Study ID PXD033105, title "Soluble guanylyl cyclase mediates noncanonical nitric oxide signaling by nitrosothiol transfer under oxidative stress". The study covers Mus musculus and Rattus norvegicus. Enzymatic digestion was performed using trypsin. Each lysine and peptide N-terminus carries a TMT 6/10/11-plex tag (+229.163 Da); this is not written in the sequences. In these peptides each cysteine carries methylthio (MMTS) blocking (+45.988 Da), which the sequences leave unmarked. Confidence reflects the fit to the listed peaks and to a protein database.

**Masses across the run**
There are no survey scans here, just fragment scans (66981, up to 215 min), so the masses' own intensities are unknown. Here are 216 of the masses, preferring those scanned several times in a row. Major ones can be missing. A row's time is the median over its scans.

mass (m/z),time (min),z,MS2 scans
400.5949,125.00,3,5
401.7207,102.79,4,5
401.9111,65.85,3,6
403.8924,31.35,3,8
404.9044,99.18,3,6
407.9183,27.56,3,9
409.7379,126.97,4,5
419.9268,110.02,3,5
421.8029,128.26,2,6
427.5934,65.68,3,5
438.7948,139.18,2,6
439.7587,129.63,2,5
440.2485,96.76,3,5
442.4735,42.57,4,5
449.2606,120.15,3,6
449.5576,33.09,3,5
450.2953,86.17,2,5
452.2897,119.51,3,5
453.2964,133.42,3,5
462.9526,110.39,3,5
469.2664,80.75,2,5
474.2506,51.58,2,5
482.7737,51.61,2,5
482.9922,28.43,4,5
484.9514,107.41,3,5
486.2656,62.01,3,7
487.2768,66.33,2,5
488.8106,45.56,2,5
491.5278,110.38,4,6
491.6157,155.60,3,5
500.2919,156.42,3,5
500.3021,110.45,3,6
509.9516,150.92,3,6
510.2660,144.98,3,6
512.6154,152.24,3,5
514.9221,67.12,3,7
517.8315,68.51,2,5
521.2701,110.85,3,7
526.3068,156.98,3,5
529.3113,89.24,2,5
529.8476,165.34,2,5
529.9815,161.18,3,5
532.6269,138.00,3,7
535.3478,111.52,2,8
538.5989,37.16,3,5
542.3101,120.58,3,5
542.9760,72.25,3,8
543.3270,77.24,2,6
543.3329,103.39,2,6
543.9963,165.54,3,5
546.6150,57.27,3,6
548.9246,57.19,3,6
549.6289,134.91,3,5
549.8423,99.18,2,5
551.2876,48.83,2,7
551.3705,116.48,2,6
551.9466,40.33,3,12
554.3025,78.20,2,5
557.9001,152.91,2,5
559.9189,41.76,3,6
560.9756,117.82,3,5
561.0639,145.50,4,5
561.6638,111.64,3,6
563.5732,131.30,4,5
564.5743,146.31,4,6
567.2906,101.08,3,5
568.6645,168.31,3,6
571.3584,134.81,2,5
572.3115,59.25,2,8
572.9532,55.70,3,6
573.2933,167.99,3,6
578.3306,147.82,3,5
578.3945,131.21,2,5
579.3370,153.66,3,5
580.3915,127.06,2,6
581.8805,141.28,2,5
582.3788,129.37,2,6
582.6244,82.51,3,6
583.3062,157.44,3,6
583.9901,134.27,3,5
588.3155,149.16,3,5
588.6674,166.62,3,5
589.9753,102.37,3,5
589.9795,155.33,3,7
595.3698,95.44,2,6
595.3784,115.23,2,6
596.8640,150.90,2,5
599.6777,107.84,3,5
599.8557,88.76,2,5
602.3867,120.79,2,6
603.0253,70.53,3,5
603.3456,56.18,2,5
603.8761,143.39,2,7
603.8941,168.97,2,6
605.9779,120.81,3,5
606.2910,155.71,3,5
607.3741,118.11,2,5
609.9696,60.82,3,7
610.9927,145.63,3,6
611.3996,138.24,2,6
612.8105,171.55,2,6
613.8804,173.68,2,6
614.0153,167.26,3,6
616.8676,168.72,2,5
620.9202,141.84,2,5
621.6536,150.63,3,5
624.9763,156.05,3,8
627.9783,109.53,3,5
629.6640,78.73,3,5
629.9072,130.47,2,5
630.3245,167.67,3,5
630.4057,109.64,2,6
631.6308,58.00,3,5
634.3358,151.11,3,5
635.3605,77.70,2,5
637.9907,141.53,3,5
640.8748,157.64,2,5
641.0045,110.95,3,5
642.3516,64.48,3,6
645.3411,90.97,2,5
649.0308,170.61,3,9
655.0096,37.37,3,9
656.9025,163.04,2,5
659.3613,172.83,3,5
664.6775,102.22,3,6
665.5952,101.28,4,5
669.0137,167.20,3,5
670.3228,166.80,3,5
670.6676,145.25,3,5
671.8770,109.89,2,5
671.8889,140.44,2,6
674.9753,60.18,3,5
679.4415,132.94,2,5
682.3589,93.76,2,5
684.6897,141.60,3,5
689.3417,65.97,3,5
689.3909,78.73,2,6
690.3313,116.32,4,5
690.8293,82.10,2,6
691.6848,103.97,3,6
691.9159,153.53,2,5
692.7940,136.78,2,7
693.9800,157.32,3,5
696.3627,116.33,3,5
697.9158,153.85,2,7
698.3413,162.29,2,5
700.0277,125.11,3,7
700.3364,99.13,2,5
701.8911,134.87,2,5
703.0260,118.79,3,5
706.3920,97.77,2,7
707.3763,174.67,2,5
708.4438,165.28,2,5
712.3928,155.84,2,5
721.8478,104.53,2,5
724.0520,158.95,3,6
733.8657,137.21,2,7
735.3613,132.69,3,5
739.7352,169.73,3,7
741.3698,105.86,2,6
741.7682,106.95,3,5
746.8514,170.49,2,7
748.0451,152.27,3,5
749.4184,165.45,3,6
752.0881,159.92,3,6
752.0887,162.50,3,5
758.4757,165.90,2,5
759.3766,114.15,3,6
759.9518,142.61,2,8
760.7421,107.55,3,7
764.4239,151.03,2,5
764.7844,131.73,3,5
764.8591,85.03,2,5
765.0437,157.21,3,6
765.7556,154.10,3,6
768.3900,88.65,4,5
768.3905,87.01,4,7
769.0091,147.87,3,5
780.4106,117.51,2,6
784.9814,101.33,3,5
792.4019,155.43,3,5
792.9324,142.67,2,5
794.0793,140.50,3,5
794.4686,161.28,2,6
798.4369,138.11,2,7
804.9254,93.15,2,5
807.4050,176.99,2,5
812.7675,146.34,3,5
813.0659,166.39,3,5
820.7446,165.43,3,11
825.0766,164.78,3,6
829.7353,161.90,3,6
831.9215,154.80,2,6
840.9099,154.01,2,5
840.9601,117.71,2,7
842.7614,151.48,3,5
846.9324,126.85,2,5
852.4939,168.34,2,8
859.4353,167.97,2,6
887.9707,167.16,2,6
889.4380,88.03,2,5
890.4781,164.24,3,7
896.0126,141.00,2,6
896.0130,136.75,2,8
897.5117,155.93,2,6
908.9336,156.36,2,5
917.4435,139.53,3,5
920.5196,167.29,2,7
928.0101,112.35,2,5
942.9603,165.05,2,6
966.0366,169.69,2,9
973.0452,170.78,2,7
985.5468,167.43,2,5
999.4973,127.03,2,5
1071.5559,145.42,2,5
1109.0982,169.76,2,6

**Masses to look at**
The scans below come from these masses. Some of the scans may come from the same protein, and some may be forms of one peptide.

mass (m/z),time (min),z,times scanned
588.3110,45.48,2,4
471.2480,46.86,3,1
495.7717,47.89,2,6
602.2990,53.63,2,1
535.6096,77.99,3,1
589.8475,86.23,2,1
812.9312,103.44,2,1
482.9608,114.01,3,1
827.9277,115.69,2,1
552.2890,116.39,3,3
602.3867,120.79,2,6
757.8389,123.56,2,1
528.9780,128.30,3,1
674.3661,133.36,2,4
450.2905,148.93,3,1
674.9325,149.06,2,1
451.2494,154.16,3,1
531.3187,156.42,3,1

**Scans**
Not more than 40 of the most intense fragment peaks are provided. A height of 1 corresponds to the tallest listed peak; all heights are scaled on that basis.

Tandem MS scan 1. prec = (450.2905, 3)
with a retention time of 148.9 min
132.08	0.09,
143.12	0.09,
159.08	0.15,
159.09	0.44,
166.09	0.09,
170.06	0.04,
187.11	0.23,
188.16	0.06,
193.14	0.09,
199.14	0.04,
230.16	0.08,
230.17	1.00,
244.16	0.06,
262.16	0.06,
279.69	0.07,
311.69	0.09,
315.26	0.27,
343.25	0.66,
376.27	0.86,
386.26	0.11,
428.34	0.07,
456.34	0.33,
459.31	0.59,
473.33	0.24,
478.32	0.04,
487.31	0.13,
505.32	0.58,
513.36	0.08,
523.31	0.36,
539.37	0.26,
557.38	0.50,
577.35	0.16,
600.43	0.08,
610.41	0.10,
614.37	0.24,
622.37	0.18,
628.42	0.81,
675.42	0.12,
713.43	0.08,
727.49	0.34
Candidate: LITAVVM(ox)K
Reliability: confident, 99%
Peak assignments: 376.27 y1, 523.31 y2, 262.16 y2(2+), 622.37 y3, 311.69 y3(2+), 343.25 b1, 456.34 b2, 557.38 b3, 628.42 b4, 727.49 b5, 459.31 y2-64, 230.16 y2-64(2+), 279.69 y3-64(2+), 539.37 b3-18, 610.41 b4-18, 315.26 a1, 428.34 a2, 600.43 a4, 199.14 internal VV, 230.17 tag ion

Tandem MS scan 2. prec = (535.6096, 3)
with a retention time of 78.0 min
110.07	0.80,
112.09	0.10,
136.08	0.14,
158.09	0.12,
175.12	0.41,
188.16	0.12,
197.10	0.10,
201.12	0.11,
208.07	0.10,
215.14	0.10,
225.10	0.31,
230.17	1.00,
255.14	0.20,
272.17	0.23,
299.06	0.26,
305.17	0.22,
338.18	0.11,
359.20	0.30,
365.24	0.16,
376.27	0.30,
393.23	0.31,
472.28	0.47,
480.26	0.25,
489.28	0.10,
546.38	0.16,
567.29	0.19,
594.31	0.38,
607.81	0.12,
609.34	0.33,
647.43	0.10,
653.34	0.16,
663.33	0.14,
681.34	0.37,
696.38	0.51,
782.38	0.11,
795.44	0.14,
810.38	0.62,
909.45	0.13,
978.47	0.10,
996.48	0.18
Candidate: YSNSEVSHLSPR
Reliability: confident, 99%
Peak assignments: 175.12 y1, 272.17 y2, 359.20 y3, 472.28 y4, 609.34 y5, 305.17 y5(2+), 696.38 y6, 795.44 y7, 393.23 b1, 480.26 b2, 594.31 b3, 681.34 b4, 810.38 b5, 909.45 b6, 996.48 b7, 158.09 y1-17, 255.14 y2-17, 663.33 b4-18, 978.47 b7-18, 365.24 a1, 653.34 a4, 782.38 a5, 197.10 internal SH-28, 201.12 internal LS, 225.10 internal SH, 338.18 internal SHL, 110.07 H immonium, 112.09 R-17 immonium, 136.08 Y immonium, 230.17 tag ion

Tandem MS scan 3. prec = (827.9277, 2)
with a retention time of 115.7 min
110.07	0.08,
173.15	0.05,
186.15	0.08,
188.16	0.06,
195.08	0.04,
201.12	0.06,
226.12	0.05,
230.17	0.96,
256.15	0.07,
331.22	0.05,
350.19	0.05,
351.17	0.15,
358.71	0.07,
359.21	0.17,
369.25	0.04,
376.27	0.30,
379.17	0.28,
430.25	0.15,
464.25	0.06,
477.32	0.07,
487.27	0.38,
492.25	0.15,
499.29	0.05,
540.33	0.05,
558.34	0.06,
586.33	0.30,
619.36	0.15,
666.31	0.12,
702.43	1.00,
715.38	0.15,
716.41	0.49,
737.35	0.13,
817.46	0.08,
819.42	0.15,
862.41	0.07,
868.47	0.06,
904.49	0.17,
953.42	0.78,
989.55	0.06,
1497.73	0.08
Candidate: CLSSATDPQTK
Reliability: confident, 99%
Peak assignments: 376.27 y1, 477.32 y2, 702.43 y4, 817.46 y5, 989.55 y7, 379.17 b1, 492.25 b2, 666.31 b4, 737.35 b5, 953.42 b7, 351.17 a1, 464.25 a2, 201.12 internal LS, 226.12 internal PQ, 230.17 tag ion
Another precursor seems to contribute: EAGVEM(ox)DDEEDLSTPNEK/3 at m/z 828.05, with 430.25 b2, 487.27 b3, 586.33 b4, 619.36 y3, 715.38 b5, 716.41 y4, 862.41 b6, 904.49 y6

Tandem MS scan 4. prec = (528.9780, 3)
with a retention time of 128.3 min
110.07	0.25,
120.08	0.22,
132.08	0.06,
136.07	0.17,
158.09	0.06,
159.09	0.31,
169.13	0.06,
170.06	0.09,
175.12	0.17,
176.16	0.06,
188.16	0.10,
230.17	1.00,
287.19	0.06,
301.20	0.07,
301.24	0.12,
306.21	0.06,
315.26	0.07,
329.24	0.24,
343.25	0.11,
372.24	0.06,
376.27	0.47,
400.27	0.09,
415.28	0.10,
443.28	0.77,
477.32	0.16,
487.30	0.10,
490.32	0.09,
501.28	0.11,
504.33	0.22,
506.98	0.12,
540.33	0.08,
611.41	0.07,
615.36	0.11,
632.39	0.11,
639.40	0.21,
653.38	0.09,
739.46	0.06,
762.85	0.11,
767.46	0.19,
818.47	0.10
Candidate: VNPVQWQQK
Reliability: confident, 99%
Peak assignments: 376.27 y1, 504.33 y2, 632.39 y3, 818.47 y4, 329.24 b1, 443.28 b2, 540.33 b3, 639.40 b4, 767.46 b5, 487.30 y2-17, 615.36 y3-17, 301.24 a1, 415.28 a2, 611.41 a4, 739.46 a5, 159.09 W immonium, 230.17 tag ion

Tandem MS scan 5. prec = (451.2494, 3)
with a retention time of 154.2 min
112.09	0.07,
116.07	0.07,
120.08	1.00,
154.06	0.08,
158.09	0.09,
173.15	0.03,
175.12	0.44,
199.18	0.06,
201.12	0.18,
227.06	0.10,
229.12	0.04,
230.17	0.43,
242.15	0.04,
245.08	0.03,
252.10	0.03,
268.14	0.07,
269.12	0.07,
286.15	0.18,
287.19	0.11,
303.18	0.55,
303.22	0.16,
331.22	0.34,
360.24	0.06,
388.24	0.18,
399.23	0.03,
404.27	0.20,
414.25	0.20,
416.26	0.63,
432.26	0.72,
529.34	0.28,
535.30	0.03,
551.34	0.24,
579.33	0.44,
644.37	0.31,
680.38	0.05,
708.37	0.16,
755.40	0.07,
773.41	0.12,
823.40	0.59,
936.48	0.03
Candidate: TTFEDLIQR
Reliability: confident, 99%
Peak assignments: 175.12 y1, 303.18 y2, 416.26 y3, 529.34 y4, 644.37 y5, 773.41 y6, 331.22 b1, 432.26 b2, 579.33 b3, 708.37 b4, 823.40 b5, 936.48 b6, 158.09 y1-17, 286.15 y2-17, 399.23 y3-17, 755.40 y6-18, 414.25 b2-18, 303.22 a1, 404.27 a2, 551.34 a3, 680.38 a4, 201.12 internal DL-28, 227.06 internal ED-18, 229.12 internal DL, 242.15 internal IQ, 245.08 internal ED, 112.09 R-17 immonium, 120.08 F immonium, 230.17 tag ion

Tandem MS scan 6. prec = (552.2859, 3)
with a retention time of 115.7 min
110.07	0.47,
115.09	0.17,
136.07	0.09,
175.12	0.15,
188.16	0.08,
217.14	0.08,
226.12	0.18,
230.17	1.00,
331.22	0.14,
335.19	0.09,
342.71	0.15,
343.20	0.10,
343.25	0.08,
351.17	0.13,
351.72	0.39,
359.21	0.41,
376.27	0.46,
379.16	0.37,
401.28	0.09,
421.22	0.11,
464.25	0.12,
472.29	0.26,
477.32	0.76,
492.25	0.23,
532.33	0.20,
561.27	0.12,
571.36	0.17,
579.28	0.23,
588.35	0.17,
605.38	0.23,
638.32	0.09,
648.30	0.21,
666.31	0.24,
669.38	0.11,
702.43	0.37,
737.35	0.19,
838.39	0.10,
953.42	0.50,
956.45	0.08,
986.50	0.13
Same neutral mass as scan 3, at another charge and at about the same time. Recurring here: scan 3's b1, b2, b4, b5, b7, y1, y2 and y4.
Candidate: CLSSATDPQTK
Reliability: confident, 99%
Peak assignments: 376.27 y1, 477.32 y2, 605.38 y3, 702.43 y4, 351.72 y4(2+), 379.16 b1, 492.25 b2, 579.28 b3, 666.31 b4, 737.35 b5, 838.39 b6, 953.42 b7, 588.35 y3-17, 342.71 y4-18(2+), 343.20 y4-17(2+), 561.27 b3-18, 648.30 b4-18, 351.17 a1, 464.25 a2, 638.32 a4, 226.12 internal PQ, 230.17 tag ion

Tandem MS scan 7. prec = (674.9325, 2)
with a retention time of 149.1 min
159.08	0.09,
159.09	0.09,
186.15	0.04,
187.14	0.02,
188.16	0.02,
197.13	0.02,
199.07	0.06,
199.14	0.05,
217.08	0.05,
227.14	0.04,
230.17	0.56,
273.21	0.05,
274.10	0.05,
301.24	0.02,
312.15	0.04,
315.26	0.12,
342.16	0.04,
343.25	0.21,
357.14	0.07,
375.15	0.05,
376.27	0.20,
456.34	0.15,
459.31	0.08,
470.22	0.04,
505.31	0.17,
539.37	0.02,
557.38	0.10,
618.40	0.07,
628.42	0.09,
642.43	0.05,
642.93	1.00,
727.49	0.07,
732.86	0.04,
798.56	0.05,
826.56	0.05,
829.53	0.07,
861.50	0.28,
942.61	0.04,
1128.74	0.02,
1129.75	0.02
Same neutral mass as scan 1, at another charge and at about the same time. Recurring here: scan 1's b1, b2, b3, b4, b5 and y1.
Candidate: LITAVVM(ox)K
Reliability: confident, 99%
Peak assignments: 376.27 y1, 343.25 b1, 456.34 b2, 557.38 b3, 628.42 b4, 727.49 b5, 826.56 b6, 459.31 y2-64, 829.53 y6-64, 942.61 y7-64, 539.37 b3-18, 315.26 a1, 798.56 a6, 642.93 p-64(2+), 230.17 tag ion

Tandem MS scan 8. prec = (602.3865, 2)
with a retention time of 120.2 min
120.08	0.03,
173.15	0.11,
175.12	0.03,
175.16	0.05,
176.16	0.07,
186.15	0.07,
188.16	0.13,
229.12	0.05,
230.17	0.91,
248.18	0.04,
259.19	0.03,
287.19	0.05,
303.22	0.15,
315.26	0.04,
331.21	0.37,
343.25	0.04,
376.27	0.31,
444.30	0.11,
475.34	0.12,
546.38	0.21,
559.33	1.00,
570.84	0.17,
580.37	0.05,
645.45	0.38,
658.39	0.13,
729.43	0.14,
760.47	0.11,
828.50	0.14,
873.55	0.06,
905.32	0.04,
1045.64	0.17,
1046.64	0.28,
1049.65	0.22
Candidate: TLDVAVK
Reliability: confident, 99%
Peak assignments: 376.27 y1, 475.34 y2, 546.38 y3, 645.45 y4, 760.47 y5, 873.55 y6, 331.21 b1, 444.30 b2, 559.33 b3, 658.39 b4, 729.43 b5, 828.50 b6, 303.22 a1, 229.12 internal LD, 230.17 tag ion

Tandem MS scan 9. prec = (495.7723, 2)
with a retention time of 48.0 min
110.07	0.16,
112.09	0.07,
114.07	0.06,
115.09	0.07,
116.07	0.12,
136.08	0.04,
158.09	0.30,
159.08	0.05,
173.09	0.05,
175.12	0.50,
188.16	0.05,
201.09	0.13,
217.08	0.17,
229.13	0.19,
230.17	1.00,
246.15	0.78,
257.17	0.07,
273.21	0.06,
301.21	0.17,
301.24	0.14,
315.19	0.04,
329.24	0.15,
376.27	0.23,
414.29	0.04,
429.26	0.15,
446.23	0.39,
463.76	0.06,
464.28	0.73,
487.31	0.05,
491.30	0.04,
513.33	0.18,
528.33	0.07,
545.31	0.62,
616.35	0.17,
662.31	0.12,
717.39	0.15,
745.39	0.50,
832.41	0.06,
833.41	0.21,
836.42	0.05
Candidate: VTDAEAR
Reliability: confident, 98%
Peak assignments: 175.12 y1, 246.15 y2, 446.23 y4, 662.31 y6, 329.24 b1, 545.31 b3, 616.35 b4, 745.39 b5, 158.09 y1-17, 229.13 y2-17, 301.24 a1, 717.39 a5, 173.09 internal AE-28, 201.09 internal AE, 217.08 internal TD, 112.09 R-17 immonium, 230.17 tag ion

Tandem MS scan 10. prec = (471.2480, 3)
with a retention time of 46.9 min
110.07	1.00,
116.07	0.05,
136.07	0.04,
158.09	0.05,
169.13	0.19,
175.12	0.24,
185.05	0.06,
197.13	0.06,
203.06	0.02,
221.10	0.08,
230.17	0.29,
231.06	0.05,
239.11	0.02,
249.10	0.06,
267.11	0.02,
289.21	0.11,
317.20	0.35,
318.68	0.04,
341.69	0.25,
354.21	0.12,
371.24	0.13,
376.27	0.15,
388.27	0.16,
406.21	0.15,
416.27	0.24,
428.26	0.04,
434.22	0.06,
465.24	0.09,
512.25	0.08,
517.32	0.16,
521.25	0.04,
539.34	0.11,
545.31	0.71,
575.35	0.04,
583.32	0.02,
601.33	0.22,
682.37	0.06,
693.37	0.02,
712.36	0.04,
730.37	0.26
Candidate: SVEHEETPVR
Reliability: confident, 99%
Peak assignments: 175.12 y1, 371.24 y3, 601.33 y5, 730.37 y6, 434.22 y7(2+), 317.20 b1, 416.27 b2, 545.31 b3, 682.37 b4, 341.69 b4(2+), 406.21 b5(2+), 521.25 b7(2+), 158.09 y1-17, 354.21 y3-17, 583.32 y5-18, 712.36 y6-18, 512.25 b7-18(2+), 289.21 a1, 388.27 a2, 517.32 a3, 465.24 p-18(3+), 169.13 internal PV-28, 197.13 internal PV, 239.11 internal EH-28, 249.10 internal EH-18, 267.11 internal EH, 110.07 H immonium, 230.17 tag ion

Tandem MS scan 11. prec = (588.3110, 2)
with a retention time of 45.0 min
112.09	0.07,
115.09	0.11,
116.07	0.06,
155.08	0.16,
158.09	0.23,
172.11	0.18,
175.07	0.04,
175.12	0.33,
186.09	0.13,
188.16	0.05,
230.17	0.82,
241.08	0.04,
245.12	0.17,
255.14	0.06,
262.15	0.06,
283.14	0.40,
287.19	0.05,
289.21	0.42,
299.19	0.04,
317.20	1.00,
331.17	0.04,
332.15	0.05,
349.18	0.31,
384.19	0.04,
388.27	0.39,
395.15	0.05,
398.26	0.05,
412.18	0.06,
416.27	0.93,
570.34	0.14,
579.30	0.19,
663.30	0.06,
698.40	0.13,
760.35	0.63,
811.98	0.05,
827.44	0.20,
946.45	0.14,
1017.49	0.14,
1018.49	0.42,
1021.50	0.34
Candidate: SVPGQESSR
Reliability: confident, 99%
Peak assignments: 175.12 y1, 262.15 y2, 349.18 y3, 663.30 y6, 332.15 y6(2+), 760.35 y7, 317.20 b1, 416.27 b2, 570.34 b4, 698.40 b5, 827.44 b6, 158.09 y1-17, 245.12 y2-17, 331.17 y3-18, 398.26 b2-18, 289.21 a1, 388.27 a2, 579.30 p-18(2+), 155.08 internal PG, 175.07 internal SS, 186.09 internal GQ, 283.14 internal PGQ, 412.18 internal PGQE, 112.09 R-17 immonium, 230.17 tag ion

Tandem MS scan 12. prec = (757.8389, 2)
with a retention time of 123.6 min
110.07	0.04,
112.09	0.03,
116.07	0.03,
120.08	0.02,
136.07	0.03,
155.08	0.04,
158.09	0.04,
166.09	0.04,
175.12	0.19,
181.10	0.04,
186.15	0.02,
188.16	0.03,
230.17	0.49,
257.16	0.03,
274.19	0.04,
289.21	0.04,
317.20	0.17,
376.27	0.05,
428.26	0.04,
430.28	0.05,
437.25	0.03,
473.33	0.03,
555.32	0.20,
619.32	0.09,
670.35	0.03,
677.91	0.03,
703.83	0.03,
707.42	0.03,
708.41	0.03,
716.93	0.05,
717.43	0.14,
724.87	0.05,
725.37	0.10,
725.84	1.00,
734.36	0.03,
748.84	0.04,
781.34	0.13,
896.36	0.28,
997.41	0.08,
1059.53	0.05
Candidate: SLCSDDTPM(ox)VR
Reliability: probable, 90%
Peak assignments: 175.12 y1, 274.19 y2, 619.32 y5, 317.20 b1, 430.28 b2, 781.34 b5, 896.36 b6, 997.41 b7, 158.09 y1-17, 257.16 y2-17, 555.32 y5-64, 670.35 y6-64, 289.21 a1, 725.84 p-64(2+), 748.84 p-18(2+), 112.09 R-17 immonium, 230.17 tag ion

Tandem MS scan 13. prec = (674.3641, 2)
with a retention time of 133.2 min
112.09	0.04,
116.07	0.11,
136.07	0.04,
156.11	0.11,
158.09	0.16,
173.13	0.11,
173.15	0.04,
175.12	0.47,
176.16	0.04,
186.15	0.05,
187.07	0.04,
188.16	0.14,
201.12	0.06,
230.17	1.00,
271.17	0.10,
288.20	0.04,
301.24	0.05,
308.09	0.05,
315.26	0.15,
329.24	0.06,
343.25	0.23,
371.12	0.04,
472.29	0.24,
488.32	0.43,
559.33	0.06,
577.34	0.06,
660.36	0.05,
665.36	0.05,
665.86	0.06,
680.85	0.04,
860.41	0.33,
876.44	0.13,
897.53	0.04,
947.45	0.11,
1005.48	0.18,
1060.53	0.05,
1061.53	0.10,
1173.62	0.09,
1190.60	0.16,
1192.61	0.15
Candidate: LESEGDSLLR
Reliability: confident, 99%
Peak assignments: 175.12 y1, 288.20 y2, 488.32 y4, 660.36 y6, 876.44 y8, 1005.48 y9, 343.25 b1, 472.29 b2, 559.33 b3, 860.41 b6, 947.45 b7, 1060.53 b8, 1173.62 b9, 158.09 y1-17, 271.17 y2-17, 315.26 a1, 665.36 p-18(2+), 173.13 internal SL-28, 187.07 internal EG, 201.12 internal SL, 112.09 R-17 immonium, 230.17 tag ion, 665.86 p-18(2+) isotope

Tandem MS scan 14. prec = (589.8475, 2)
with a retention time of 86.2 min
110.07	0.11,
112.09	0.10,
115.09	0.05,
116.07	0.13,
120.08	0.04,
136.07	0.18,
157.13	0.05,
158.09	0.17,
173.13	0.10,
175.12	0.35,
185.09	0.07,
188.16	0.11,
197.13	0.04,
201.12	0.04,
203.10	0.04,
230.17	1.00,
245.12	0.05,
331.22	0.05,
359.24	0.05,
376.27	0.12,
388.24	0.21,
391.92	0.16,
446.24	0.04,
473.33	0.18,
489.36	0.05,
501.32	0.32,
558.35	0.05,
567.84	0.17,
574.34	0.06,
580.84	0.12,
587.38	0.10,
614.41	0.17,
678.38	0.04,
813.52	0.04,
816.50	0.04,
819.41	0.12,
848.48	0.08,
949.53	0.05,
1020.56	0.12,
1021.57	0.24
Candidate: TGLITTTSR
Reliability: confident, 99%
Peak assignments: 175.12 y1, 678.38 y6, 848.48 y8, 331.22 b1, 388.24 b2, 501.32 b3, 614.41 b4, 816.50 b6, 158.09 y1-17, 245.12 y2-17, 473.33 a3, 580.84 p-18(2+), 112.09 R-17 immonium, 230.17 tag ion

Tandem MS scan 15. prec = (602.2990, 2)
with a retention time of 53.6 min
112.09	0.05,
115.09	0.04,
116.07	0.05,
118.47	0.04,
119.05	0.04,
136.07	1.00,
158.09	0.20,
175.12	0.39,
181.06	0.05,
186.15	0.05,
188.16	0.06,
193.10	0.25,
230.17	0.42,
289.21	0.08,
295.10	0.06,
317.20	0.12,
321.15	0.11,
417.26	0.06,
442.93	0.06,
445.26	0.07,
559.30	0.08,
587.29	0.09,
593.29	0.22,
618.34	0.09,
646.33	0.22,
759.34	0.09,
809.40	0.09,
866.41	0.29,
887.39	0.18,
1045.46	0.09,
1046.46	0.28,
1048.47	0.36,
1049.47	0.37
Candidate: SQGGSYGYR
Reliability: confident, 99%
Peak assignments: 175.12 y1, 759.34 y7, 887.39 y8, 317.20 b1, 445.26 b2, 559.30 b4, 646.33 b5, 809.40 b6, 866.41 b7, 158.09 y1-17, 321.15 y2-17, 289.21 a1, 417.26 a2, 618.34 a5, 593.29 p-18(2+), 112.09 R-17 immonium, 136.07 Y immonium, 230.17 tag ion

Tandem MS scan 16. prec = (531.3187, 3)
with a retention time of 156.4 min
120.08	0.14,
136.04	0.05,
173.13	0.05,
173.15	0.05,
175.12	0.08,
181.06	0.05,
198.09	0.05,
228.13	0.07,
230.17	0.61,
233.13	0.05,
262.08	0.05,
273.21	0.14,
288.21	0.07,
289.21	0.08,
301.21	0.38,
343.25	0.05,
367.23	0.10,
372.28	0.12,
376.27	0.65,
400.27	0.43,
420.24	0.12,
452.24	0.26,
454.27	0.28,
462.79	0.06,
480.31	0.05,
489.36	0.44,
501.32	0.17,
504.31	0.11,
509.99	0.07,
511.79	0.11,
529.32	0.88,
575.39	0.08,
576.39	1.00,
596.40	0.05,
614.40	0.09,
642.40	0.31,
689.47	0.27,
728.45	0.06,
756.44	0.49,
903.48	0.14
Candidate: AVELNM(ox)ISLK
Reliability: confident, 99%
Peak assignments: 376.27 y1, 489.36 y2, 576.39 y3, 689.47 y4, 301.21 b1, 400.27 b2, 529.32 b3, 642.40 b4, 756.44 b5, 903.48 b6, 273.21 a1, 372.28 a2, 501.32 a3, 614.40 a4, 728.45 a5, 509.99 p-64(3+), 228.13 internal LN, 262.08 internal NM(ox), 230.17 tag ion

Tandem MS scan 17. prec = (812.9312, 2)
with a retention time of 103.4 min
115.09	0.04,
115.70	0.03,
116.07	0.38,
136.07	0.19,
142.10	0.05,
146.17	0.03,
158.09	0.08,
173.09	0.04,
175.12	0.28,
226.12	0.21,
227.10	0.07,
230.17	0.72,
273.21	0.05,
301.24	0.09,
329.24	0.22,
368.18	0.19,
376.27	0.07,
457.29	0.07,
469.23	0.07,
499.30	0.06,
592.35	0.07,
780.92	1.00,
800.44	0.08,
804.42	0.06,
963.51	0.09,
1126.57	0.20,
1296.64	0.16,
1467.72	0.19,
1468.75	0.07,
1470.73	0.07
Candidate: VQSQQYYPQVR
Reliability: confident, 99%
Peak assignments: 175.12 y1, 499.30 y4, 1296.64 y10, 329.24 b1, 457.29 b2, 800.44 b5, 963.51 b6, 1126.57 b7, 158.09 y1-17, 301.24 a1, 804.42 p-17(2+), 136.07 Y immonium, 230.17 tag ion

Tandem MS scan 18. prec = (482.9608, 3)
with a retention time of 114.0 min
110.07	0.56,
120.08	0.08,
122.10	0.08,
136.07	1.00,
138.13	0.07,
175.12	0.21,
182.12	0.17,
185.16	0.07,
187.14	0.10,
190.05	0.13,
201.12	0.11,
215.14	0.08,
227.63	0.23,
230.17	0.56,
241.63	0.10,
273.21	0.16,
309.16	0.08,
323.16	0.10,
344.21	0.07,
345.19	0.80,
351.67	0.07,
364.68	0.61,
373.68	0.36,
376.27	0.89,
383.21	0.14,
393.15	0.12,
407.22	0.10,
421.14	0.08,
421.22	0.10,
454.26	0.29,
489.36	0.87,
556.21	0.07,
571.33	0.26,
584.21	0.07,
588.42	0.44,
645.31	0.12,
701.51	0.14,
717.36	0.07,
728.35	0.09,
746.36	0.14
Candidate: DHYTLVIK
Reliability: confident, 99%
Peak assignments: 376.27 y1, 489.36 y2, 588.42 y3, 701.51 y4, 345.19 b1, 241.63 b2(2+), 645.31 b3, 323.16 b3(2+), 746.36 b4, 373.68 b4(2+), 728.35 b4-18, 364.68 b4-18(2+), 421.22 b5-18(2+), 454.26 a2, 187.14 internal TL-28, 215.14 internal TL, 110.07 H immonium, 136.07 Y immonium, 230.17 tag ion

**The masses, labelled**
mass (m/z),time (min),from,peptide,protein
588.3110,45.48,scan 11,SVPGQESSR,Sec31a
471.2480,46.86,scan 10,SVEHEETPVR,Dcbld2
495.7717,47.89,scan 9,VTDAEAR,Fat1
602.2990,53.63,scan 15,SQGGSYGYR,Cirbp
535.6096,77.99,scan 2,YSNSEVSHLSPR,Dcbld2
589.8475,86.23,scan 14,TGLITTTSR,Fat1
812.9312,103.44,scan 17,VQSQQYYPQVR,Sec31a
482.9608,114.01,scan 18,DHYTLVIK,Fat1
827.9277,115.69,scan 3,CLSSATDPQTK,Sec31a
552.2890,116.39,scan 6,CLSSATDPQTK,Sec31a
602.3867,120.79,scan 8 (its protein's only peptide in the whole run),TLDVAVK,Esyt2 (rests on one peptide)
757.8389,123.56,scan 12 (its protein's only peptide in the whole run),SLCSDDTPM(ox)VR,Ppp2r1b (rests on one peptide)
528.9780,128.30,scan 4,VNPVQWQQK,Dcbld2
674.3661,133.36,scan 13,LESEGDSLLR,Sec31a
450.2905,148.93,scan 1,LITAVVM(ox)K,Sec31a
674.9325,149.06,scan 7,LITAVVM(ox)K,Sec31a
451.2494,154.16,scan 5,TTFEDLIQR,Sec31a
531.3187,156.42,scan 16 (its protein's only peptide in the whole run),AVELNM(ox)ISLK,Psat1 (rests on one peptide)

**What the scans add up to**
- Scans 1, 3, 5, 6, 7, 11, 13 and 17: 6 peptides of Protein transport protein Sec31A (Sec31a, Q9Z2Q1, Rattus norvegicus). These scans cover residues 628-635, 676-685, 793-801, 826-836 and 1150-1169 of its 1249 residues.
- Scans 2, 4 and 10: 3 peptides of Discoidin, CUB and LCCL domain-containing protein 2 (Dcbld2, Q91ZV2, Rattus norvegicus). These scans cover residues 428-436 and 582-603 of its 769 residues.
- Scans 9, 14 and 18: 3 peptides of FAT atypical cadherin 1 (Fat1, A0A8I6AQL3, Rattus norvegicus). These scans cover residues 115-122, 127-133 and 1194-1202 of its 4644 residues.